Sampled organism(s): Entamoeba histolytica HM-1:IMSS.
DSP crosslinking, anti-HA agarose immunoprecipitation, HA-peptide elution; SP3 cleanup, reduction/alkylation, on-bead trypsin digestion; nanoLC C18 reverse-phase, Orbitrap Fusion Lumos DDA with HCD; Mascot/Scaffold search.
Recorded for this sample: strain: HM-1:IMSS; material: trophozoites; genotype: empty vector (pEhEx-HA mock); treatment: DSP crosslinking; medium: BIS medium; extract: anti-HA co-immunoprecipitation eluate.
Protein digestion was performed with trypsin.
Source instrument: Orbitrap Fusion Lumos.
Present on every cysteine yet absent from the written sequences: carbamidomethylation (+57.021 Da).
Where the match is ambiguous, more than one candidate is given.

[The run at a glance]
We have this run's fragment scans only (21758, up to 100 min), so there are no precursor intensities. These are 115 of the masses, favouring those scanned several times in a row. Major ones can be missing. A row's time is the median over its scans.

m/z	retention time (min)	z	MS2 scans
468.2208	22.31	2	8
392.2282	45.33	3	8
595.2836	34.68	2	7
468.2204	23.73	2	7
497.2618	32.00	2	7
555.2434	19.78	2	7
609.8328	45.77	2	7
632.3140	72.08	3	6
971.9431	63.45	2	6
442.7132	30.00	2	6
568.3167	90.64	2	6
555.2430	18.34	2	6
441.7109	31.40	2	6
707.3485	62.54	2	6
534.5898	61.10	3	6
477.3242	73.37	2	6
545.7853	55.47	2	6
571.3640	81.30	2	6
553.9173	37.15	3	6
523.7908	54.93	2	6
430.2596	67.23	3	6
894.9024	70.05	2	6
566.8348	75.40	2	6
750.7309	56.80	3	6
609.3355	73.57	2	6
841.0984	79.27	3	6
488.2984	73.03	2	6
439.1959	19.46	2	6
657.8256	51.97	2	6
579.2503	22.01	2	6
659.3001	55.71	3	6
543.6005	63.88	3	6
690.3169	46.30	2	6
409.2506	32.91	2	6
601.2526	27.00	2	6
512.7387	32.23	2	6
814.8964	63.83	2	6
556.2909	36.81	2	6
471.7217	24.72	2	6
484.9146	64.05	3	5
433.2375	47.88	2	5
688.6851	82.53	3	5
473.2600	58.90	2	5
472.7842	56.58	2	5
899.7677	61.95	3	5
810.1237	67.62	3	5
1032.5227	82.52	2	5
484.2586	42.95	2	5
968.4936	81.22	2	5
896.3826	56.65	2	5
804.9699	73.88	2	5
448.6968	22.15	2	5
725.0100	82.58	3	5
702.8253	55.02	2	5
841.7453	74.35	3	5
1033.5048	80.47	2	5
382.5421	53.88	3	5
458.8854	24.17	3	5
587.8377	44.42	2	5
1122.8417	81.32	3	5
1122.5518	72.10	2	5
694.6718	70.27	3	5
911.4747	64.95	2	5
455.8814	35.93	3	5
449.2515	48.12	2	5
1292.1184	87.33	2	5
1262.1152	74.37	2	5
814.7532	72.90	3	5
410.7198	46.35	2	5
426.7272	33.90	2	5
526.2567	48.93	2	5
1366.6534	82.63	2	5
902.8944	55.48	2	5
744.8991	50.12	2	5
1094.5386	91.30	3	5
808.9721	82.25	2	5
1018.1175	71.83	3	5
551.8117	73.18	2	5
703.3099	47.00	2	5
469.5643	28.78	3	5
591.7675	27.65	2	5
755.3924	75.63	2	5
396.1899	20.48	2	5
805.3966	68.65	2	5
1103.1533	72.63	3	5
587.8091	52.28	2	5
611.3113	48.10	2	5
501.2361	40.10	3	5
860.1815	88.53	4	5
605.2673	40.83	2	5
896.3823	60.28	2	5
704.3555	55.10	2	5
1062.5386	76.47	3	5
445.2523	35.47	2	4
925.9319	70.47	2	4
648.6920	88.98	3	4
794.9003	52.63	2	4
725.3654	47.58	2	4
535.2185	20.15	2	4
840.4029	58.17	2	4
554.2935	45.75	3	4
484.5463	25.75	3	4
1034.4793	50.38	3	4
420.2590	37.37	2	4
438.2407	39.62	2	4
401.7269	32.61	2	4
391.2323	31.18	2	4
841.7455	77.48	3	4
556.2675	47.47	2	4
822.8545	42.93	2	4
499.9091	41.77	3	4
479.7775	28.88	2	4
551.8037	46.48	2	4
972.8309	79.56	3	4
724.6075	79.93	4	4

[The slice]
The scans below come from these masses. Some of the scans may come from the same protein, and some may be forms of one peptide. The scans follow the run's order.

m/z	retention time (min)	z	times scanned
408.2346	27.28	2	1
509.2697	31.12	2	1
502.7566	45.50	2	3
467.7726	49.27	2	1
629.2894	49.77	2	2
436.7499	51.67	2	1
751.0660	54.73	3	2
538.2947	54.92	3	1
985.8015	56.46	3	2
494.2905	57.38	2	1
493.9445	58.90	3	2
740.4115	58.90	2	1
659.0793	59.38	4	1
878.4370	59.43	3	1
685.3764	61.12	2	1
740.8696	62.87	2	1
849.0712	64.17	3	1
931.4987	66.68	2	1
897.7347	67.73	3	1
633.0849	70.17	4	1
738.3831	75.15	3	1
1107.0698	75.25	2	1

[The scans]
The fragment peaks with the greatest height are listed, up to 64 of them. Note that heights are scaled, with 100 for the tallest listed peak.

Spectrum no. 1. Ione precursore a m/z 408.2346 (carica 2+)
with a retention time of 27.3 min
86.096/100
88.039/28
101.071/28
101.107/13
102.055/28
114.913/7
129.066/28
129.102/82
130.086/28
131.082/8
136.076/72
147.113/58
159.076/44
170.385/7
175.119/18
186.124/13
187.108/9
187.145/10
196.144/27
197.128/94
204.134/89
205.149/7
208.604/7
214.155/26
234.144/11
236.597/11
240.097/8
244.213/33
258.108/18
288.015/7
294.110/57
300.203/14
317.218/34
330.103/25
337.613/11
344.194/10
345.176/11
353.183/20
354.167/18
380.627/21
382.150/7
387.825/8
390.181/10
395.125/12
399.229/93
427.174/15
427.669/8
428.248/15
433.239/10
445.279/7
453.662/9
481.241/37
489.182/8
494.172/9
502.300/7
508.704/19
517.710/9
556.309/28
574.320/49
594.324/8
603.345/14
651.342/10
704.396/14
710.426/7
Peaks accounted for:
* 86.096 = L/I immonium
* 399.229 = precursor-H2O(2+)
* 204.134 = y2
* 129.102 = y1-H2O
* 147.113 = y1
* 574.320 = y5
* 481.241 = b4-H2O
* 317.218 = y3
* 102.055 = E immonium
* 130.086 = y1-NH3
* 101.071 = a1
* 556.309 = y5-H2O
* 214.155 = a2
* 353.183 = b3-H2O
* 354.167 = b3-NH3
* 258.108 = int EQ
* 428.248 = y4-NH3
* 186.124 = y2-H2O
* 101.107 = K immonium
* 651.342 = b6-H2O
* 187.108 = y2-NH3
* 240.097 = int EQ-H2O
* 594.324 = b5-H2O
* 445.279 = y4
Suggested sequence: QIEQIGK
Estimated confidence: 0.99
From: Actin, putative (EHI_008780, C4M0P2)

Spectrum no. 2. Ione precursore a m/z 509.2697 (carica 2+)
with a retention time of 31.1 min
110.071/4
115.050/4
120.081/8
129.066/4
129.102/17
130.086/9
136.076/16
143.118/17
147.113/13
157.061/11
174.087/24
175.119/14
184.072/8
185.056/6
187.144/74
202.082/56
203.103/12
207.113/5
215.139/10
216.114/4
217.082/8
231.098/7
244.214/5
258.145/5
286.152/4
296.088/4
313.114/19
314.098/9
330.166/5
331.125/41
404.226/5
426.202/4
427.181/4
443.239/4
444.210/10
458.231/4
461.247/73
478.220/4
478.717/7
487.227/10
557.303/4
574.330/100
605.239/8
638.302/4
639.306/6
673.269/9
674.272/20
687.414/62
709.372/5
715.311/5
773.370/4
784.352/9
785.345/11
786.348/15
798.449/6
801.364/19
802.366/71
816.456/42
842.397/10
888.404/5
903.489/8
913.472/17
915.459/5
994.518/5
Peaks accounted for:
* 574.330 = y5
* 461.247 = y4
* 687.414 = y6
* 202.082 = b2
* 816.456 = y7
* 331.125 = b3
* 174.087 = a2
* 313.114 = b3-H2O
* 175.119 = y1
* 444.210 = b4
* 314.098 = b3-NH3
* 217.082 = int SE
* 184.072 = b2-H2O
* 903.489 = y8
* 185.056 = b2-NH3
* 798.449 = y7-H2O
* 404.226 = y3
* 330.166 = int SEI
* 443.239 = y4-H2O
* 427.181 = b4-NH3
* 286.152 = y2-NH3
* 426.202 = b4-H2O
Suggested sequence: NSEIIGTQR
Estimated confidence: 0.99
From: Actin, putative (EHI_008780, C4M0P2)

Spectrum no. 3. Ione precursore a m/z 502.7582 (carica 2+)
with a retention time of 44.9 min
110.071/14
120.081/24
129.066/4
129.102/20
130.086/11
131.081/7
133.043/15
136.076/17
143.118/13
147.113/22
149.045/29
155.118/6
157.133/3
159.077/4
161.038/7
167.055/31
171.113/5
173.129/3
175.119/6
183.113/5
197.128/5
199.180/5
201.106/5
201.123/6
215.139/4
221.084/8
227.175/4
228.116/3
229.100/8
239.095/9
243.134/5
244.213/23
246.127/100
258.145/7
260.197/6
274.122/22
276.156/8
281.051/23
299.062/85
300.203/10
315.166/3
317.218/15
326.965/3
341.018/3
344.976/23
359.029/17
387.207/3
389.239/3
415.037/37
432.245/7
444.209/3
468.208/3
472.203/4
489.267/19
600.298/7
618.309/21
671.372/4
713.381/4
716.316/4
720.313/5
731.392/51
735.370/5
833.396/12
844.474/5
Peaks accounted for:
* 246.127 = a2
* 731.392 = y7
* 147.113 = y1
* 274.122 = b2
* 618.309 = y6
* 129.102 = y1-H2O
* 489.267 = y5
* 133.043 = a1
* 317.218 = y3
* 130.086 = y1-NH3
* 432.245 = y4
* 600.298 = y6-H2O
* 260.197 = y2
* 844.474 = y8
* 713.381 = y7-H2O
* 387.207 = b3
Suggested sequence: CIIEGN(deam)GIK
Estimated confidence: 0.99
From: Actin, putative (EHI_008780, C4M0P2)

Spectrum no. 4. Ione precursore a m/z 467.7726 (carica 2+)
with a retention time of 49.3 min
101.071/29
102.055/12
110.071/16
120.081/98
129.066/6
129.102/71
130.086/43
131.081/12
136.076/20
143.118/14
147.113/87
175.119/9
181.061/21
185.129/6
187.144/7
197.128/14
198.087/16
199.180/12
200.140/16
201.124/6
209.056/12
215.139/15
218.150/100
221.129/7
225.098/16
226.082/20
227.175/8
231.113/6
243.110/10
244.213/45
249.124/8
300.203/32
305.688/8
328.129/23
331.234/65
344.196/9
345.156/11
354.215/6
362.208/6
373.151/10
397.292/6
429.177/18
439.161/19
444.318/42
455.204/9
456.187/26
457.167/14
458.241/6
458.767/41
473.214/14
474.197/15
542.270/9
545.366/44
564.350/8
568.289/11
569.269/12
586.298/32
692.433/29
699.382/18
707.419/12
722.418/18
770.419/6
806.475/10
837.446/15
Peaks accounted for:
* 218.150 = y2
* 120.081 = F immonium
* 147.113 = y1
* 129.102 = y1-H2O
* 331.234 = y3
* 545.366 = y5
* 130.086 = y1-NH3
* 444.318 = y4
* 458.767 = precursor-H2O(2+)
* 586.298 = b5-H2O
* 101.071 = a1
* 692.433 = y6
* 226.082 = b2-NH3
* 699.382 = b6-H2O
* 225.098 = b2-H2O
* 200.140 = y2-H2O
* 474.197 = b4-NH3
* 215.139 = int TI
* 197.128 = int TI-H2O
* 473.214 = b4-H2O
* 199.180 = int II-CO
* 806.475 = y7
* 373.151 = b3-NH3
* 243.110 = b2
* 344.196 = int FTI-H2O
* 249.124 = int FT
* 227.175 = int II
* 187.144 = int TI-CO
* 221.129 = int FT-CO
* 201.124 = y2-NH3
* 231.113 = int FT-H2O
* 770.419 = b7-H2O
* 185.129 = int IA
* 362.208 = int FTI
Suggested sequence: QNFTIIAK
Estimated confidence: 0.99
From: Actin, putative (EHI_008780, C4M0P2)

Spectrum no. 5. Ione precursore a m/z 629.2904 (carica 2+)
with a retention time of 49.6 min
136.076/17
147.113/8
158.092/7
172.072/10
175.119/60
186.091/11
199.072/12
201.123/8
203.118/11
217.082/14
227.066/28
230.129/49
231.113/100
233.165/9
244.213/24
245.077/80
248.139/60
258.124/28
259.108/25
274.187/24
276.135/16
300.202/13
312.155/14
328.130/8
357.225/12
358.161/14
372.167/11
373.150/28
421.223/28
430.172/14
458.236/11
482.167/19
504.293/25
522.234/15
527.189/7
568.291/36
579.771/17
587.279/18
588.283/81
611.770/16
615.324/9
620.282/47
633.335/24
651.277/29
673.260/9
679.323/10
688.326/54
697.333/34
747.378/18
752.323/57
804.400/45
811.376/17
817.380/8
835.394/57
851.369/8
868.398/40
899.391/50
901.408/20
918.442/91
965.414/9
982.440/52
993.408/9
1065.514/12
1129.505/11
Peaks accounted for:
* 918.442 = y8-CH4SO
* 175.119 = y1
* 248.139 = a2
* 982.440 = y8
* 620.282 = precursor-H2O(2+)
* 804.400 = y7-CH4SO
* 868.398 = y7
* 568.291 = y4
* 697.333 = y5
* 258.124 = b2-H2O
* 373.150 = b3-NH3
* 421.223 = y3
* 504.293 = y4-CH4SO
* 259.108 = b2-NH3
* 633.335 = y5-CH4SO
* 274.187 = y2
* 747.378 = y6-CH4SO
* 811.376 = y6
* 276.135 = b2
* 430.172 = b4-NH3
* 1065.514 = y9-CH4SO
* 357.225 = y3-CH4SO
* 1129.505 = y9
* 372.167 = b3-H2O
* 679.323 = y5-H2O
* 965.414 = y8-NH3
* 673.260 = b6-NH3
* 851.369 = y7-NH3
* 158.092 = y1-NH3
Suggested sequence: QFNGNEFM(ox)VR
Estimated confidence: 0.99
From: Actin, putative (EHI_008780, C4M0P2)
Likely also present: EDIFTEEM(ox)AR (2+, m/z 628.78): b2 245.077, b3 358.161, y4 522.234, y5 651.277, y6 752.323, y7 899.391

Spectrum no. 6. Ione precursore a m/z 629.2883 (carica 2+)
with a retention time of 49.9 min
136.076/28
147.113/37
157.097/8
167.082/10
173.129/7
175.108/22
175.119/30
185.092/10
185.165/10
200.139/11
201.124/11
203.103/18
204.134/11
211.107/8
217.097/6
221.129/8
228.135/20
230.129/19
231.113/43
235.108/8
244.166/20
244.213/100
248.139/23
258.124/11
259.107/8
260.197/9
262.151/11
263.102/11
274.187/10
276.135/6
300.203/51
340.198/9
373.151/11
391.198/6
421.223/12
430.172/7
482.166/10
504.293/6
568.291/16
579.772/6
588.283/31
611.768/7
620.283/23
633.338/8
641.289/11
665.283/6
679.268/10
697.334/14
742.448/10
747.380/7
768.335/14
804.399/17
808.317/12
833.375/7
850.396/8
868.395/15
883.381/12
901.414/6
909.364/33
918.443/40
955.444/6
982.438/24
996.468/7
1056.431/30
The same precursor as scan 5 and at about the same time. Shared peaks include scan 5's b2, y1, y2, y3, y4, y5, y7 and y8.
Peaks accounted for:
* 918.443 = y8-CH4SO
* 175.119 = y1
* 982.438 = y8
* 620.283 = precursor-H2O(2+)
* 248.139 = a2
* 804.399 = y7-CH4SO
* 568.291 = y4
* 868.395 = y7
* 697.334 = y5
* 421.223 = y3
* 258.124 = b2-H2O
* 373.151 = b3-NH3
* 274.187 = y2
* 259.107 = b2-NH3
* 633.338 = y5-CH4SO
* 747.380 = y6-CH4SO
* 430.172 = b4-NH3
* 276.135 = b2
* 504.293 = y4-CH4SO
Suggested sequence: QFNGNEFM(ox)VR
Estimated confidence: 0.99
From: Actin, putative (EHI_008780, C4M0P2)

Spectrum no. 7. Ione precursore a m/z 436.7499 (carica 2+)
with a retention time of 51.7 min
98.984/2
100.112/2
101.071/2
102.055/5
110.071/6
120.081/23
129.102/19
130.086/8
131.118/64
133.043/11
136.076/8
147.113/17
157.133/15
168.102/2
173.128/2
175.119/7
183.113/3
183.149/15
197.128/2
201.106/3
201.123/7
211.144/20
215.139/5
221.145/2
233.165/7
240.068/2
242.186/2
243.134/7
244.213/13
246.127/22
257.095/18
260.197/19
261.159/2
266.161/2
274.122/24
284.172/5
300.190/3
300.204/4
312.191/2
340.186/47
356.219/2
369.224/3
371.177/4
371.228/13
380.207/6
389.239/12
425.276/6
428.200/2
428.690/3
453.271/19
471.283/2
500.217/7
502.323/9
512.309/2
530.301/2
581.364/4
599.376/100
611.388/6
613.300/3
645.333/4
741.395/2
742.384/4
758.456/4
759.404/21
Peaks accounted for:
* 599.376 = y5
* 340.186 = int PLE
* 274.122 = b2
* 246.127 = a2
* 759.404 = y6
* 211.144 = int PL
* 453.271 = int PLEL
* 260.197 = y2
* 129.102 = y1-H2O
* 147.113 = y1
* 183.149 = int PL-CO
* 371.228 = y3-H2O
* 389.239 = y3
* 133.043 = C(cam) immonium
* 502.323 = y4
* 130.086 = y1-NH3
* 500.217 = int CPLE
* 243.134 = int LE
* 380.207 = y6(2+)
* 215.139 = int LE-CO
* 102.055 = E immonium
* 742.384 = y6-NH3
* 371.177 = b3
* 581.364 = y5-H2O
* 613.300 = b5
* 300.190 = y5(2+)
* 242.186 = y2-H2O
* 356.219 = int LEL
* 741.395 = y6-H2O
Suggested sequence: ICPLELK
Estimated confidence: 0.99
From: Actin, putative (EHI_008780, C4M0P2)

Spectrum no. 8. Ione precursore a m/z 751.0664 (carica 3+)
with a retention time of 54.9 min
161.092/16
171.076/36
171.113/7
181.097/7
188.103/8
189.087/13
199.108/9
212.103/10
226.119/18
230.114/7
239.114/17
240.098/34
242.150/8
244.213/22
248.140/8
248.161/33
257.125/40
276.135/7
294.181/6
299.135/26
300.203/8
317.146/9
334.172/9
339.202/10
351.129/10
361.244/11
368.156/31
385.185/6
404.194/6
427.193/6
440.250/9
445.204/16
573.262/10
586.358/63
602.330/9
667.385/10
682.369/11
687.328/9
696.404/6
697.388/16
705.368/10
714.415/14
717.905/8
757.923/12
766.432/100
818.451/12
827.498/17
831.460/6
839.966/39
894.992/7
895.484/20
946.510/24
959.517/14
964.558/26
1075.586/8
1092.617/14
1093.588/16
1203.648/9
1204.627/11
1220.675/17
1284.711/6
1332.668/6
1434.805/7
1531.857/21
Peaks accounted for:
* 766.432 = y13(2+)
* 586.358 = y5
* 257.125 = int QQ
* 839.966 = y14(2+)
* 171.076 = b2-H2O
* 248.161 = y2
* 299.135 = b3-H2O
* 964.558 = y8
* 1531.857 = y13
* 895.484 = y15-NH3(2+)
* 226.119 = int QP
* 1220.675 = y10
* 827.498 = y7
* 161.092 = a2
* 445.204 = b4
* 697.388 = y6-NH3
* 1092.617 = y9
* 714.415 = y6
* 959.517 = y16-NH3(2+)
* 189.087 = b2
* 757.923 = y13-NH3(2+)
* 361.244 = y3
* 667.385 = y11(2+)
* 339.202 = int IQP
* 705.368 = int PTIQQH
* 212.103 = int TQ-H2O
* 573.262 = b5
* 199.108 = int PT
* 440.250 = int PTIQ
* 1203.648 = y10-NH3
* 317.146 = b3
* 602.330 = y10-NH3(2+)
* 248.140 = int QF-CO
* 717.905 = y12(2+)
* 242.150 = int IQ
* 1075.586 = y9-NH3
* 230.114 = int TQ
* 181.097 = int PT-H2O
* 276.135 = int QF
* 1434.805 = y12
* 171.113 = int PT-CO
* 894.992 = y15-H2O(2+)
* 696.404 = y6-H2O
* 385.185 = int QQQ
* 427.193 = b4-H2O
* 404.194 = int QQF
* 831.460 = y14-NH3(2+)
Suggested sequence: STQQQFPTIQQHIQPQITK
Estimated confidence: 0.99
From: Actin, putative (EHI_008780, C4M0P2)

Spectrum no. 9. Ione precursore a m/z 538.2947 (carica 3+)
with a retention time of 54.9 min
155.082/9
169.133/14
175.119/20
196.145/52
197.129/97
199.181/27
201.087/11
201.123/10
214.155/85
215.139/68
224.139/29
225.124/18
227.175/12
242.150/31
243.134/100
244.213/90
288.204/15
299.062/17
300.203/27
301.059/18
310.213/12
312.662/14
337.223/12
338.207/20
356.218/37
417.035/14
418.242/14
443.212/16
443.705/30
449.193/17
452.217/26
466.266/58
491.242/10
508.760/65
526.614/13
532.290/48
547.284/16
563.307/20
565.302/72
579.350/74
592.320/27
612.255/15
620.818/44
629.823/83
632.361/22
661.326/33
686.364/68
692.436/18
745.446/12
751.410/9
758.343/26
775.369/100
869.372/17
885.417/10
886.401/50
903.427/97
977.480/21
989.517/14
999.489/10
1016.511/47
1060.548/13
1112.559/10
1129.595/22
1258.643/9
Peaks accounted for:
* 243.134 = int IE
* 775.369 = y6
* 903.427 = y7
* 214.155 = a2
* 629.823 = y10(2+)
* 579.350 = b5-H2O
* 565.302 = y9(2+)
* 215.139 = int IE-CO
* 686.364 = y11(2+)
* 508.760 = y8(2+)
* 466.266 = b4-H2O
* 886.401 = y7-NH3
* 532.290 = precursor-H2O(3+)
* 1016.511 = y8
* 620.818 = y10-H2O(2+)
* 356.218 = int IIE
* 661.326 = y5
* 242.150 = b2
* 443.705 = y7-NH3(2+)
* 224.139 = b2-H2O
* 199.181 = int II-CO
* 452.217 = y7(2+)
* 758.343 = y6-NH3
* 1129.595 = y9
* 338.207 = b3-NH3
* 692.436 = b6-H2O
* 225.124 = b2-NH3
* 547.284 = y4
* 443.212 = y7-H2O(2+)
* 418.242 = y3
* 337.223 = b3-H2O
* 227.175 = int II
* 999.489 = y8-NH3
* 885.417 = y7-H2O
* 1258.643 = y10
Suggested sequence: QIIELLQNNERDK
Estimated confidence: 0.99
From: Actin, putative (EHI_008780, C4M0P2)

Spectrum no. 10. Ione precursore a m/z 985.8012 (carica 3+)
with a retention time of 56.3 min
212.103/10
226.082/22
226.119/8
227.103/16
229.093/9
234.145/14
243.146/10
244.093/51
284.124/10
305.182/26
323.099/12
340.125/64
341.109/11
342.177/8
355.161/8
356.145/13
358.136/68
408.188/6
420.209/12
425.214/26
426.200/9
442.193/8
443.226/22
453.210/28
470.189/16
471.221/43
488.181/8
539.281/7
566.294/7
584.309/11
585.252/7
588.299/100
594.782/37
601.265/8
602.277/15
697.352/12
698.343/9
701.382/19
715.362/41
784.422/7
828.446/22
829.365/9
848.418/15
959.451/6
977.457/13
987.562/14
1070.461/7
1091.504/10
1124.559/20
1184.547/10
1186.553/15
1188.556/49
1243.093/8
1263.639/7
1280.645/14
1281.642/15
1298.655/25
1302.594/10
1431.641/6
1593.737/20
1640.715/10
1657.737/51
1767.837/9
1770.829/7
Peaks accounted for:
* 588.299 = y6
* 358.136 = b3
* 340.125 = b3-H2O
* 244.093 = b2
* 1657.737 = y15
* 1188.556 = y11
* 471.221 = b4
* 594.782 = y11(2+)
* 453.210 = b4-H2O
* 305.182 = y3
* 1298.655 = b11
* 226.082 = b2-H2O
* 443.226 = a4
* 1124.559 = y11-CH4SO
* 1593.737 = y15-CH4SO
* 701.382 = y7
* 227.103 = int PE
* 470.189 = int PEEN
* 1186.553 = y21(2+)
* 848.418 = y8
* 1281.642 = b11-NH3
* 1280.645 = b11-H2O
* 234.145 = y2
* 356.145 = int PEE
* 977.457 = y9
* 420.209 = y4
* 341.109 = b3-NH3
* 584.309 = b5
* 1184.547 = b20(2+)
* 1302.594 = y12
* 212.103 = int NP
* 1640.715 = y15-NH3
* 284.124 = int PAD
* 243.146 = int NK
* 1091.504 = y10
* 229.093 = int NN
* 829.365 = y15(2+)
* 1767.837 = b15
* 442.193 = int PADAS
* 1243.093 = y22(2+)
* 355.161 = int PADA
* 488.181 = int PNEM(ox)
* 342.177 = int NNL
* 601.265 = int PNEM(ox)L
* 566.294 = b5-H2O
* 1770.829 = y16
* 784.422 = y8-CH4SO
* 1431.641 = y13
* 959.451 = y9-H2O
Suggested sequence: ENNLITEENKLPEENPNEM(ox)LPADASK
Estimated confidence: 0.99
From: Actin, putative (EHI_008780, C4M0P2)

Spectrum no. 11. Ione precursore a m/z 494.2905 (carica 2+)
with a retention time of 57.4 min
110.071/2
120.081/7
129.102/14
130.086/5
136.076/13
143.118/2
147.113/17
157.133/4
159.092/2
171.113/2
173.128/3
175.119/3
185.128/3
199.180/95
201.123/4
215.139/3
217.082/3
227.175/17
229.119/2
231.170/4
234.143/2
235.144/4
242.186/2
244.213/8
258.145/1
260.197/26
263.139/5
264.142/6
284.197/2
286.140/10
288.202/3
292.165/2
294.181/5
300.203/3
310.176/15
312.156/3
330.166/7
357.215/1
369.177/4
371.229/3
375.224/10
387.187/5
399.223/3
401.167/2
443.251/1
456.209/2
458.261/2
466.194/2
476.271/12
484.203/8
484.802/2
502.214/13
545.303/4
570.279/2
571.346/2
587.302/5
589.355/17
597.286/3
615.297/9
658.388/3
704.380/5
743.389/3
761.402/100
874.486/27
Peaks accounted for:
* 761.402 = y7
* 199.180 = a2
* 874.486 = y8
* 260.197 = y2
* 147.113 = y1
* 589.355 = y5
* 227.175 = b2
* 129.102 = y1-H2O
* 476.271 = y4
* 375.224 = y3
* 286.140 = int IGD
* 330.166 = int DIT
* 704.380 = y6
* 387.187 = int GDIT
* 130.086 = y1-NH3
* 201.123 = int DI-CO
* 399.223 = b4
* 312.156 = int DIT-H2O
* 743.389 = y7-H2O
* 215.139 = int IT
* 371.229 = a4
* 217.082 = int TD
* 242.186 = y2-H2O
* 171.113 = int IG
* 229.119 = int DI
* 143.118 = int IG-CO
* 284.197 = b3
* 458.261 = y4-H2O
* 571.346 = y5-H2O
* 357.215 = y3-H2O
* 443.251 = int ITDL
Suggested sequence: IIGDITDLK
Estimated confidence: 0.99
From: Actin, putative (EHI_008780, C4M0P2)

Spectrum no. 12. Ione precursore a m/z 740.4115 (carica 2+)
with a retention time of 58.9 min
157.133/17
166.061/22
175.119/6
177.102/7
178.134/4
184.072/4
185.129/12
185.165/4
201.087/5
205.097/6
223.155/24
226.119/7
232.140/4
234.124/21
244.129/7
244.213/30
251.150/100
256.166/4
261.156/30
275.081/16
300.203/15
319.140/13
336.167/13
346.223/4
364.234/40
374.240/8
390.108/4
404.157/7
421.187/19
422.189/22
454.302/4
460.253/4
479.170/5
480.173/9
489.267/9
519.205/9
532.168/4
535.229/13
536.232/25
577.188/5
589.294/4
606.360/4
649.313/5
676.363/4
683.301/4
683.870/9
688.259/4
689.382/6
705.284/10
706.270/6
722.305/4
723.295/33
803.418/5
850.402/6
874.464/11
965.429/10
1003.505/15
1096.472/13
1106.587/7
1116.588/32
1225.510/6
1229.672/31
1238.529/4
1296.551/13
Peaks accounted for:
* 251.150 = b2
* 364.234 = b3
* 1116.588 = y10
* 1229.672 = y11
* 261.156 = y2
* 223.155 = a2
* 1003.505 = y9
* 874.464 = y8
* 683.870 = y12(2+)
* 489.267 = y4
* 374.240 = y3
* 1106.587 = b10
* 244.129 = y2-NH3
* 689.382 = y6
* 803.418 = y7
* 201.087 = int EA
* 606.360 = b5
* 346.223 = b3-H2O
Suggested sequence: LHILEANSLDLNK
Estimated confidence: 0.99
From: Actin, putative (EHI_008780, C4M0P2)
Likely also present: AIAEMDNFEVEGR (2+, m/z 740.84): y1 175.119, b2 185.129, y2 232.140, b3 256.166, y4 460.253, y5 589.294, y7 850.402, y8 965.429, y9 1096.472, y10 1225.510, y11 1296.551

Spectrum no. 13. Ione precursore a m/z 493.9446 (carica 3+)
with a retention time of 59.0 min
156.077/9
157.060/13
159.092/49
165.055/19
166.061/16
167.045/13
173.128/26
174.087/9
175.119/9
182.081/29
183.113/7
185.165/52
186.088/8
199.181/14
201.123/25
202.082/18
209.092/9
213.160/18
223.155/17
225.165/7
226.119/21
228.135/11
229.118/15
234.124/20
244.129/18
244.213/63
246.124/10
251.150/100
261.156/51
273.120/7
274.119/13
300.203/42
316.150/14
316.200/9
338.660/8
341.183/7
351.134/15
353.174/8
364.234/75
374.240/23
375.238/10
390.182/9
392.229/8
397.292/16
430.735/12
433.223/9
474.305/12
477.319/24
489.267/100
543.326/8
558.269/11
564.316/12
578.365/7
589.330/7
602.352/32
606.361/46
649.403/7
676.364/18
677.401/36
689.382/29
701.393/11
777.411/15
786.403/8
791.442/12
Same neutral mass as scan 12, in a different charge state and at about the same time. The peaks in common include scan 12's b2, b3, b5, y2, y3, y4 and y6.
Peaks accounted for:
* 251.150 = b2
* 489.267 = y4
* 364.234 = b3
* 261.156 = y2
* 606.361 = b5
* 677.401 = b6
* 602.352 = y5
* 689.382 = y6
* 173.128 = int SL-CO
* 201.123 = int SL
* 477.319 = b4
* 374.240 = y3
* 244.129 = y2-NH3
* 202.082 = int NS
* 223.155 = a2
* 229.118 = int LD
* 316.150 = int SLD
* 791.442 = b7
* 430.735 = b8-H2O(2+)
* 228.135 = int LN
* 174.087 = int NS-CO
* 786.403 = y7-NH3
* 186.088 = int AN
* 183.113 = int SL-H2O
* 273.120 = int ANS
* 578.365 = a5
* 649.403 = a6
Suggested sequence: LHILEANSLDLNK
Estimated confidence: 0.99
From: Actin, putative (EHI_008780, C4M0P2)

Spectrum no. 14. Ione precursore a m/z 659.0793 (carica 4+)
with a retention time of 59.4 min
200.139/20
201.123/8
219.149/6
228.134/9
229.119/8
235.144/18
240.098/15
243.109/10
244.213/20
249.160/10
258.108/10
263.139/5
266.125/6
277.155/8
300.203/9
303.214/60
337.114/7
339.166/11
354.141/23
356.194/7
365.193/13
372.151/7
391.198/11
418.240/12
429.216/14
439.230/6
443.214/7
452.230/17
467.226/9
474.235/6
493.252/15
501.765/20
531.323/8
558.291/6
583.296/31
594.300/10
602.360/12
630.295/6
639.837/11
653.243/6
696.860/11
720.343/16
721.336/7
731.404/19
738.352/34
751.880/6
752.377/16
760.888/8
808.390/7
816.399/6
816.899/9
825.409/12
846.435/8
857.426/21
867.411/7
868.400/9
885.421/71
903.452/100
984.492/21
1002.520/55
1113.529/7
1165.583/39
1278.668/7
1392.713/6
Peaks accounted for:
* 903.452 = y8
* 885.421 = b8
* 303.214 = y2
* 1002.520 = y9
* 1165.583 = y10
* 738.352 = b7
* 583.296 = y10(2+)
* 354.141 = int EQN-H2O
* 857.426 = a8
* 984.492 = b9
* 200.139 = a2
* 501.765 = y9(2+)
* 731.404 = y6
* 235.144 = int YV-CO
* 452.230 = y8(2+)
* 720.343 = b7-H2O
* 752.377 = y13-NH3(2+)
* 240.098 = int EQ-H2O
* 493.252 = b4
* 365.193 = b3
* 602.360 = y5
* 825.409 = y14(2+)
* 418.240 = y3
* 696.860 = y12(2+)
* 639.837 = y11(2+)
* 391.198 = int NLY
* 249.160 = int LY-CO
* 243.109 = int QN
* 594.300 = b5
* 258.108 = int EQ
* 868.400 = b8-NH3
* 228.134 = b2
* 816.899 = y14-NH3(2+)
* 229.119 = int VE
* 531.323 = y4
* 846.435 = y7
* 760.888 = y13(2+)
* 277.155 = int LY
* 201.123 = int VE-CO
* 867.411 = b8-H2O
* 372.151 = int EQN
* 1113.529 = b10
* 356.194 = int QNL
* 1278.668 = y11
* 443.214 = b8(2+)
* 751.880 = y13-H2O(2+)
* 1392.713 = y12
* 266.125 = int HQ
* 816.399 = b14(2+)
* 263.139 = int YV
Suggested sequence: NLHQTSGFVEQNLYVGDEAIDKR
Estimated confidence: 0.99
From: Actin, putative (EHI_008780, C4M0P2)

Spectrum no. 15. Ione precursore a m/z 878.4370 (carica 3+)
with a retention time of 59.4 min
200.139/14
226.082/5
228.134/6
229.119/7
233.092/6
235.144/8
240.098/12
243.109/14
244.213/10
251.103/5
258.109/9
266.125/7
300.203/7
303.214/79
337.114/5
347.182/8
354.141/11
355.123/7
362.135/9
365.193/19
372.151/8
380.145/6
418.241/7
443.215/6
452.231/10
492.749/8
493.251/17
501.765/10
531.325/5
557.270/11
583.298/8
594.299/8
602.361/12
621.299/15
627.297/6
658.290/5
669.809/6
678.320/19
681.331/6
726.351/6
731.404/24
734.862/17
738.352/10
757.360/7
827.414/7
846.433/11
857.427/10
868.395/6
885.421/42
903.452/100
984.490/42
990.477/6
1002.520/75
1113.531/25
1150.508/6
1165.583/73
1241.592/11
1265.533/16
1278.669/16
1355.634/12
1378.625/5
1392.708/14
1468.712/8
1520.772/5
The same neutral mass as scan 14, at another charge and at about the same time. Shared peaks include scan 14's y8, y8(2+), y9, y9(2+), y10, y10(2+), y11 and y12.
Peaks accounted for:
* 903.452 = y8
* 303.214 = y2
* 1002.520 = y9
* 1165.583 = y10
* 885.421 = b8
* 984.490 = b9
* 1113.531 = b10
* 731.404 = y6
* 365.193 = b3
* 678.320 = b12(2+)
* 734.862 = b13(2+)
* 493.251 = b4
* 1278.669 = y11
* 621.299 = b11(2+)
* 200.139 = a2
* 1392.708 = y12
* 243.109 = int QN
* 602.361 = y5
* 1355.634 = b12
* 240.098 = int EQ-H2O
* 557.270 = b10(2+)
* 846.433 = y7
* 354.141 = int EQN-H2O
* 1241.592 = b11
* 501.765 = y9(2+)
* 857.427 = a8
* 452.231 = y8(2+)
* 738.352 = b7
* 258.109 = int EQ
* 347.182 = b3-H2O
* 594.299 = b5
* 372.151 = int EQN
* 1468.712 = b13
* 492.749 = b9(2+)
* 583.298 = y10(2+)
* 418.241 = y3
* 266.125 = int HQ
* 229.119 = int VE
* 868.395 = b8-NH3
* 669.809 = b12-NH3(2+)
* 726.351 = b13-NH3(2+)
* 228.134 = b2
* 681.331 = b6
* 443.215 = b8(2+)
* 1520.772 = y13
* 531.325 = y4
Suggested sequence: NLHQTSGFVEQNLYVGDEAIDKR
Estimated confidence: 0.99
From: Actin, putative (EHI_008780, C4M0P2)

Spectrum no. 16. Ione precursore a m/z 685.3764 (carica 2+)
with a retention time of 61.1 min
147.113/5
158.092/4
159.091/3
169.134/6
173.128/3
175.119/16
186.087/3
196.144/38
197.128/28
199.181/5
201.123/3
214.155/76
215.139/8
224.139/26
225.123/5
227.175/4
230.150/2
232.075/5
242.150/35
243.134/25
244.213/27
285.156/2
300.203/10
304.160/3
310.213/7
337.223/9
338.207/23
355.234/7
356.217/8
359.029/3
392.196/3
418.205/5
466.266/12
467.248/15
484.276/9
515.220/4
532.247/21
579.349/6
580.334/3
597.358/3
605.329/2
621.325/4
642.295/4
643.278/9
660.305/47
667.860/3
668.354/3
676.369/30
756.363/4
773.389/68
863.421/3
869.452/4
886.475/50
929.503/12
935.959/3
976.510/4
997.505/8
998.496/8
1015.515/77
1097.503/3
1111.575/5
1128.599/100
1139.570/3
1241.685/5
Relative to scan 9, this peptide measures about 243.12 Da lighter. Shared peaks include that scan's b2. Moved by the same mass: that scan's y3 to 175.119 (y1 here), y4 to 304.160 (y2 here), y5 to 418.205 (y3 here), y6 to 532.247 (y4 here), y7 to 660.305 (y5 here).
Peaks accounted for:
* 1128.599 = y9
* 1015.515 = y8
* 214.155 = a2
* 773.389 = y6
* 886.475 = y7
* 660.305 = y5
* 242.150 = b2
* 676.369 = precursor-H2O(2+)
* 224.139 = b2-H2O
* 243.134 = int IE
* 338.207 = b3-NH3
* 532.247 = y4
* 175.119 = y1
* 467.248 = b4-NH3
* 466.266 = b4-H2O
* 337.223 = b3-H2O
* 643.278 = y5-NH3
* 484.276 = b4
* 997.505 = y8-H2O
* 356.217 = int IIE
* 215.139 = int IE-CO
* 998.496 = y8-NH3
* 355.234 = b3
* 579.349 = b5-H2O
* 418.205 = y3
* 1111.575 = y9-NH3
* 225.123 = b2-NH3
* 199.181 = int II-CO
* 1241.685 = y10
* 158.092 = y1-NH3
* 642.295 = y5-H2O
* 756.363 = y6-NH3
* 515.220 = y4-NH3
* 869.452 = y7-NH3
* 227.175 = int II
* 580.334 = b5-NH3
* 304.160 = y2
* 597.358 = b5
Suggested sequence: QIIELLQNNER
Estimated confidence: 0.99
From: Actin, putative (EHI_008780, C4M0P2)

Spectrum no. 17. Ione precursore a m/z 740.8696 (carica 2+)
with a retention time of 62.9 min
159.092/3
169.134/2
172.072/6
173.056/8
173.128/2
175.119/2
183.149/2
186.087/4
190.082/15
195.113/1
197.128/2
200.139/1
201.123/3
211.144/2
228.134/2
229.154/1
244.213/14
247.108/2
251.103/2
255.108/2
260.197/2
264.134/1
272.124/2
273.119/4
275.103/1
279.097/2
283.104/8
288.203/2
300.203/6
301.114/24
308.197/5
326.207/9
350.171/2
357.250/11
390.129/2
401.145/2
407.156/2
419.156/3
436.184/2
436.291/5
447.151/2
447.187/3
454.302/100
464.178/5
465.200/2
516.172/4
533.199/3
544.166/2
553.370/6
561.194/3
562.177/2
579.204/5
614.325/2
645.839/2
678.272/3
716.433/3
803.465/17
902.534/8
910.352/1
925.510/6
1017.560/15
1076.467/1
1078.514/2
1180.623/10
Peaks accounted for:
* 454.302 = y4
* 301.114 = b3
* 803.465 = y7
* 1017.560 = y9
* 357.250 = y3
* 1180.623 = y10
* 173.056 = b2
* 902.534 = y8
* 283.104 = b3-H2O
* 553.370 = y5
* 464.178 = b4
* 308.197 = int PPI
* 436.291 = y4-H2O
* 579.204 = b5
* 273.119 = a3
* 186.087 = int GQ
* 716.433 = y6
* 678.272 = b6
* 561.194 = b5-H2O
* 465.200 = int YDVS
* 197.128 = int VP
* 436.184 = a4
* 447.151 = b4-NH3
* 211.144 = int PI
* 562.177 = b5-NH3
* 350.171 = int VSY
* 260.197 = y2
* 645.839 = y11-H2O(2+)
* 169.134 = int VP-CO
* 183.149 = int PI-CO
* 279.097 = int YD
* 407.156 = int QYD
* 251.103 = int SY
* 910.352 = b8-H2O
* 195.113 = int PP
Suggested sequence: N(deam)GQYDVSYVPPIK
Estimated confidence: 0.95
From: Actin, putative (EHI_008780, C4M0P2)

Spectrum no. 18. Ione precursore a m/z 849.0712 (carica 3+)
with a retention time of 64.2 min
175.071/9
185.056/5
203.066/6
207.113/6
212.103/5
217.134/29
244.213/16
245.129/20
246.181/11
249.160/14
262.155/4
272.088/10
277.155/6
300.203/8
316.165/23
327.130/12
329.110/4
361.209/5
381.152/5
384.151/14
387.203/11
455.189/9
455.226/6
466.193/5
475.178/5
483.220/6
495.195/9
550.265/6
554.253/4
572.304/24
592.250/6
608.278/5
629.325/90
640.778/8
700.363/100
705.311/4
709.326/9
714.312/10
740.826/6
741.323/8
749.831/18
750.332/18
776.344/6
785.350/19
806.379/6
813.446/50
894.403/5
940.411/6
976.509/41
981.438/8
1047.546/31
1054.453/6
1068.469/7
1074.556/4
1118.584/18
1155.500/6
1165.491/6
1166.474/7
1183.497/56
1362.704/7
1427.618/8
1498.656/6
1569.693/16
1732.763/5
Peaks accounted for:
* 700.363 = y7
* 629.325 = y6
* 1183.497 = b12
* 813.446 = y8
* 976.509 = y9
* 1047.546 = y10
* 217.134 = int PF-CO
* 572.304 = y5
* 316.165 = int PFA
* 245.129 = int PF
* 785.350 = b16(2+)
* 750.332 = b15(2+) isotope
* 1118.584 = y11
* 749.831 = b15(2+)
* 1569.693 = b16
* 384.151 = int GPND
* 249.160 = int YI-CO
* 327.130 = int PND
* 246.181 = y2
* 387.203 = int PFAA
* 272.088 = b3-H2O
* 714.312 = b14(2+)
* 175.071 = a2
* 640.778 = b13(2+)
* 1427.618 = b14
* 741.323 = b15-NH3(2+)
* 1362.704 = y13
* 1166.474 = b12-NH3
* 940.411 = b9
* 1498.656 = b15
* 1155.500 = a12
* 776.344 = b16-H2O(2+)
* 592.250 = b12(2+)
* 550.265 = int PFAAY
* 1054.453 = b11
* 1165.491 = b12-H2O
* 740.826 = b15-H2O(2+)
* 277.155 = int YI
* 203.066 = b2
* 1732.763 = b17
* 381.152 = int HGGE
* 361.209 = y3
* 185.056 = b2-H2O
* 475.178 = b5
* 212.103 = int PN
* 705.311 = b14-H2O(2+)
* 329.110 = b4-H2O
Suggested sequence: DSSGQTINHGGEPFAAYIAGPNDVK
Estimated confidence: 0.99
From: Actin, putative (EHI_008780, C4M0P2)

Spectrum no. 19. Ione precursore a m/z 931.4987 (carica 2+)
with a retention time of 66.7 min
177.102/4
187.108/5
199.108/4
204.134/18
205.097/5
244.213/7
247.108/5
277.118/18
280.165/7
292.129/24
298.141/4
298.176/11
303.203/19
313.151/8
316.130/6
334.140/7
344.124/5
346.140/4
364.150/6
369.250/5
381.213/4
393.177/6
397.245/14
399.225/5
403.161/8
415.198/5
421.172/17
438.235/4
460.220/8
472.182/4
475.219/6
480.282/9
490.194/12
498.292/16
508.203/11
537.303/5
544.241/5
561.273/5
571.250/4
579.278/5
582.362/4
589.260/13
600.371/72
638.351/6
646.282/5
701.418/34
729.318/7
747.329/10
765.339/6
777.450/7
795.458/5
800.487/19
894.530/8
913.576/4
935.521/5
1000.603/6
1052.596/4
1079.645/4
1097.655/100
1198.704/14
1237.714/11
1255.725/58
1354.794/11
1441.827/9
Peaks accounted for:
* 1097.655 = y11
* 600.371 = y6
* 1255.725 = y13
* 701.418 = y7
* 292.129 = b3
* 303.203 = y3
* 800.487 = y8
* 277.118 = int FE
* 204.134 = y2
* 421.172 = b4
* 498.292 = int PSIVT
* 1198.704 = y12
* 397.245 = int PSIV
* 589.260 = b6-H2O
* 490.194 = b5-H2O
* 1237.714 = y13-H2O
* 1354.794 = y14
* 508.203 = b5
* 298.176 = int PSI
* 747.329 = b8-H2O
* 1441.827 = y15
* 403.161 = b4-H2O
* 334.140 = int GFE
* 280.165 = int PSI-H2O
* 316.130 = int GFE-H2O
* 1000.603 = y10
* 393.177 = a4
* 364.150 = int FES
* 765.339 = b8
* 187.108 = y2-NH3
* 205.097 = int GF
* 646.282 = b7-H2O
* 399.225 = int TPSI
* 199.108 = int TP
* 913.576 = y9
* 177.102 = int GF-CO
* 582.362 = y6-H2O
* 1079.645 = y11-H2O
* 346.140 = int FES-H2O
Suggested sequence: SGFESVGTPSIVTPTVVGK
Estimated confidence: 0.99
From: Actin, putative (EHI_008780, C4M0P2)

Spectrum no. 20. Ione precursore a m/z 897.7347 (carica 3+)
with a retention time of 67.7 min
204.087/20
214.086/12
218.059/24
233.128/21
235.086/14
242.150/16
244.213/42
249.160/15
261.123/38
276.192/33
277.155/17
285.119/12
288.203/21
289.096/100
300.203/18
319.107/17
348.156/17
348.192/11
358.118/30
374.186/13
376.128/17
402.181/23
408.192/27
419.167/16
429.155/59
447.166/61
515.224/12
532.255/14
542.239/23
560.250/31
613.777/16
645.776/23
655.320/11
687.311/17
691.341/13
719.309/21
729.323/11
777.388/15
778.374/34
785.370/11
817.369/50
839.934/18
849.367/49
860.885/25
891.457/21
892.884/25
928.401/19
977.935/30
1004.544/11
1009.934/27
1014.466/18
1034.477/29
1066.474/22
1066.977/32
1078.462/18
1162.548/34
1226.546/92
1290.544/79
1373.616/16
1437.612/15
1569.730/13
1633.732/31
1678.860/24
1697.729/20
Peaks accounted for:
* 289.096 = int ACG
* 1226.546 = y10-CH4SO
* 1290.544 = y10
* 447.166 = b5
* 429.155 = b5-H2O
* 817.369 = y13-CH4SO(2+)
* 849.367 = y13(2+)
* 1066.977 = y17(2+) isotope
* 1633.732 = y13-CH4SO
* 560.250 = b6
* 977.935 = y16-CH4SO(2+)
* 358.118 = b4-H2O
* 1034.477 = y17-CH4SO(2+)
* 408.192 = int PYF
* 1009.934 = y16(2+)
* 860.885 = y14-CH4SO(2+)
* 892.884 = y14(2+)
* 542.239 = b6-H2O
* 402.181 = int CGAI
* 645.776 = y10(2+)
* 1066.474 = y17(2+)
* 719.309 = y11(2+)
* 288.203 = y2
* 1697.729 = y13
* 928.401 = y15(2+)
* 1014.466 = y8-CH4SO
* 1078.462 = y8
* 348.156 = int SPY
* 687.311 = y11-CH4SO(2+)
* 376.128 = b4
* 319.107 = b3
* 242.150 = int GAI
* 613.777 = y10-CH4SO(2+)
* 1373.616 = y11-CH4SO
* 1437.612 = y11
* 532.255 = a6
* 348.192 = int LYA
* 655.320 = b7-H2O
Suggested sequence: SACGAILYASPYFPDHTEM(ox)M(ox)ELR
Estimated confidence: 0.99
From: Actin, putative (EHI_008780, C4M0P2)

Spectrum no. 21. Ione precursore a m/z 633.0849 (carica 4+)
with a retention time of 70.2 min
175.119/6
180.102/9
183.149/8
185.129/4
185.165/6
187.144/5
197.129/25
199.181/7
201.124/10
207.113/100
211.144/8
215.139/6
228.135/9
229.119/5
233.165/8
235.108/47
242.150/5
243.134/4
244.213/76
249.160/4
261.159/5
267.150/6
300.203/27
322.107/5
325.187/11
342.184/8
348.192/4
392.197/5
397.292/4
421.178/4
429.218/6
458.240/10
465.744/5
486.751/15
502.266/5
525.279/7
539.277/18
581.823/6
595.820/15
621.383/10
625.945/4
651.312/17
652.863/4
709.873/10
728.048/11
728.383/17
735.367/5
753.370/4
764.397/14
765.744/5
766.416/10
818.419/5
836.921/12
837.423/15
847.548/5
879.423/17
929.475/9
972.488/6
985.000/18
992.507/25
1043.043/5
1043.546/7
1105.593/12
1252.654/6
Peaks accounted for:
* 207.113 = a2
* 235.108 = b2
* 992.507 = y9
* 197.129 = int PV
* 985.000 = y18-NH3(2+)
* 879.423 = y8
* 651.312 = y6
* 728.383 = y20(3+) isotope
* 837.423 = y15(2+) isotope
* 764.397 = y7
* 1105.593 = y10
* 836.921 = y15(2+)
* 325.187 = int PVQ
* 728.048 = y20(3+)
* 201.124 = int SI
* 929.475 = y17(2+)
* 228.135 = int VQ
* 233.165 = int FI-CO
* 211.144 = int IP
* 183.149 = int IP-CO
* 1043.546 = y19(2+) isotope
* 1252.654 = y11
* 765.744 = y21(3+)
* 229.119 = int ID
* 261.159 = int FI
* 1043.043 = y19(2+)
* 348.192 = b3
Suggested sequence: SFIPVQGKPGEHFIIDIGSCSIK
Estimated confidence: 0.99
From: Actin, putative (EHI_008780, C4M0P2)

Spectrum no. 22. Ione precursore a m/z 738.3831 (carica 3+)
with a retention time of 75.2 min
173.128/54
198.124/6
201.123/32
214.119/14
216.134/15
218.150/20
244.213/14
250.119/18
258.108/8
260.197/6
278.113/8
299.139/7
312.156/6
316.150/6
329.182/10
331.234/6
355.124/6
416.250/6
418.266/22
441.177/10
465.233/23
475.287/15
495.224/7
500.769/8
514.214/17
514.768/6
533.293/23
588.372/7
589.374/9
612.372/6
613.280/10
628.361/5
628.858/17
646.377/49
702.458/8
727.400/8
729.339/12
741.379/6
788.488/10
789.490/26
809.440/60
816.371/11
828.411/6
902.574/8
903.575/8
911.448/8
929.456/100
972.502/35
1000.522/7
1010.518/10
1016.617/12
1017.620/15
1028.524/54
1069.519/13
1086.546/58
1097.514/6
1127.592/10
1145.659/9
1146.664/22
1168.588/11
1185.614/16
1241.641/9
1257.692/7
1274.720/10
Peaks accounted for:
* 929.456 = b9
* 809.440 = y7
* 1086.546 = y9
* 1028.524 = b10
* 173.128 = a2
* 646.377 = y6
* 972.502 = y8
* 201.123 = b2
* 533.293 = y5
* 465.233 = b9(2+)
* 418.266 = y4
* 218.150 = y2
* 250.119 = int NY-CO
* 514.214 = int PVDSD
* 1185.614 = y10
* 216.134 = int SK
* 214.119 = int VN
* 1069.519 = y9-NH3
* 1168.588 = y10-NH3
* 441.177 = int NYY
* 613.280 = int PVDSDV
* 1010.518 = b10-H2O
* 1127.592 = b11
* 1241.641 = b12
* 278.113 = int NY
* 727.400 = b7
* 911.448 = b9-H2O
* 312.156 = int PVD
* 316.150 = int LDS
* 198.124 = int SK-H2O
* 612.372 = b6
* 416.250 = b4
* 331.234 = y3
* 514.768 = b10(2+)
* 628.361 = y6-H2O
Suggested sequence: LSSKPVDSDVVNYYLDSIAK
Estimated confidence: 0.99
From: Actin, putative (EHI_008780, C4M0P2)
Likely also present: SLQENLSLLSQLK (2+, m/z 736.92): y2 260.197, b3 329.182, y4 475.287, y5 588.372, y7 788.488

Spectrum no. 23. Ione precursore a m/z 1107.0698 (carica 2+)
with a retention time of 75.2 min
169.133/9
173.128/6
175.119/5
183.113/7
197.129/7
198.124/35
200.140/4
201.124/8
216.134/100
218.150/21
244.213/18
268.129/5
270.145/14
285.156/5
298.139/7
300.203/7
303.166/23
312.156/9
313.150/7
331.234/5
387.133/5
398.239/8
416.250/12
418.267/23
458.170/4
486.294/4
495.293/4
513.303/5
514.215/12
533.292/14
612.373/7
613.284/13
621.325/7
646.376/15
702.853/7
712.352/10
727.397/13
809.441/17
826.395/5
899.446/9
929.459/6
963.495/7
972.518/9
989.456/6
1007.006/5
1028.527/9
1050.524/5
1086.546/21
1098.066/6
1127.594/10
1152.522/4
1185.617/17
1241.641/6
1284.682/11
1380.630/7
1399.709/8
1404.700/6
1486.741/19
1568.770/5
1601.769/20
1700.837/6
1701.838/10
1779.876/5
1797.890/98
The same neutral mass as scan 22, in a different charge state and at about the same time. Shared peaks include scan 22's y2, y3, y4, y5, y6, y7, y9 and y10.
Peaks accounted for:
* 216.134 = int SK
* 1797.890 = y16
* 198.124 = int SK-H2O
* 418.267 = y4
* 303.166 = int SSK
* 1086.546 = y9
* 218.150 = y2
* 1601.769 = y14
* 1486.741 = y13
* 809.441 = y7
* 1185.617 = y10
* 646.376 = y6
* 533.292 = y5
* 270.145 = b3-H2O
* 727.397 = b7
* 613.284 = int PVDSDV
* 514.215 = int PVDSD
* 416.250 = b4
* 1284.682 = y11
* 1127.594 = b11
* 1701.838 = y15 isotope
* 899.446 = y16(2+)
* 312.156 = int PVD
* 169.133 = int PV-CO
* 1028.527 = b10
* 201.124 = b2
* 398.239 = b4-H2O
* 1399.709 = y12
* 702.853 = b13(2+)
* 963.495 = y17(2+)
* 621.325 = b12(2+)
* 612.373 = b6
* 197.129 = int PV
* 183.113 = b2-H2O
* 1241.641 = b12
* 1700.837 = y15
* 1404.700 = b13
* 1098.066 = precursor-H2O(2+)
* 929.459 = b9
* 173.128 = a2
* 285.156 = int SSK-H2O
* 331.234 = y3
* 1050.524 = y19(2+)
* 513.303 = b5
* 1007.006 = y18(2+)
* 1779.876 = y16-H2O
* 495.293 = b5-H2O
* 200.140 = y2-H2O
Suggested sequence: LSSKPVDSDVVNYYLDSIAK
Estimated confidence: 0.99
From: Actin, putative (EHI_008780, C4M0P2)

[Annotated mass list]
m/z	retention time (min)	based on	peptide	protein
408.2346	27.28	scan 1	QIEQIGK	Actin, putative (C4M0P2)
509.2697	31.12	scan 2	NSEIIGTQR	Actin, putative (C4M0P2)
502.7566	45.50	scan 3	CIIEGN(deam)GIK	Actin, putative (C4M0P2)
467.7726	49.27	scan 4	QNFTIIAK	Actin, putative (C4M0P2)
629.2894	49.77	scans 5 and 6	QFNGNEFM(ox)VR	Actin, putative (C4M0P2)
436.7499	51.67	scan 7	ICPLELK	Actin, putative (C4M0P2)
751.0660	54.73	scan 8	STQQQFPTIQQHIQPQITK	Actin, putative (C4M0P2)
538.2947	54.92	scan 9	QIIELLQNNERDK	Actin, putative (C4M0P2)
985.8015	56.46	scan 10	ENNLITEENKLPEENPNEM(ox)LPADASK	Actin, putative (C4M0P2)
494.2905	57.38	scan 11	IIGDITDLK	Actin, putative (C4M0P2)
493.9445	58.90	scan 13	LHILEANSLDLNK	Actin, putative (C4M0P2)
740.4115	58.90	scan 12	LHILEANSLDLNK	Actin, putative (C4M0P2)
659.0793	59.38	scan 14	NLHQTSGFVEQNLYVGDEAIDKR	Actin, putative (C4M0P2)
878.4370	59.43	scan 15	NLHQTSGFVEQNLYVGDEAIDKR	Actin, putative (C4M0P2)
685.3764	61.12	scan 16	QIIELLQNNER	Actin, putative (C4M0P2)
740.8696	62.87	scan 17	N(deam)GQYDVSYVPPIK	Actin, putative (C4M0P2)
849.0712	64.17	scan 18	DSSGQTINHGGEPFAAYIAGPNDVK	Actin, putative (C4M0P2)
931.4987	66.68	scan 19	SGFESVGTPSIVTPTVVGK	Actin, putative (C4M0P2)
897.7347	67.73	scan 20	SACGAILYASPYFPDHTEM(ox)M(ox)ELR	Actin, putative (C4M0P2)
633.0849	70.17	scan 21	SFIPVQGKPGEHFIIDIGSCSIK	Actin, putative (C4M0P2)
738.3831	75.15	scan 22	LSSKPVDSDVVNYYLDSIAK	Actin, putative (C4M0P2)
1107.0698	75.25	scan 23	LSSKPVDSDVVNYYLDSIAK	Actin, putative (C4M0P2)

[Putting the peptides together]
- Scans 1, 2, 3, 4, 5, 6, 7, 8, 9, 10, 11, 12, 13, 14, 15, 16, 17, 18, 19, 20, 21, 22 and 23: 19 peptides of Actin, putative (EHI_008780, C4M0P2). These scans cover residues 7-16, 41-53, 84-122, 151-196, 277-305, 313-367 and 393-476 of its 763 residues.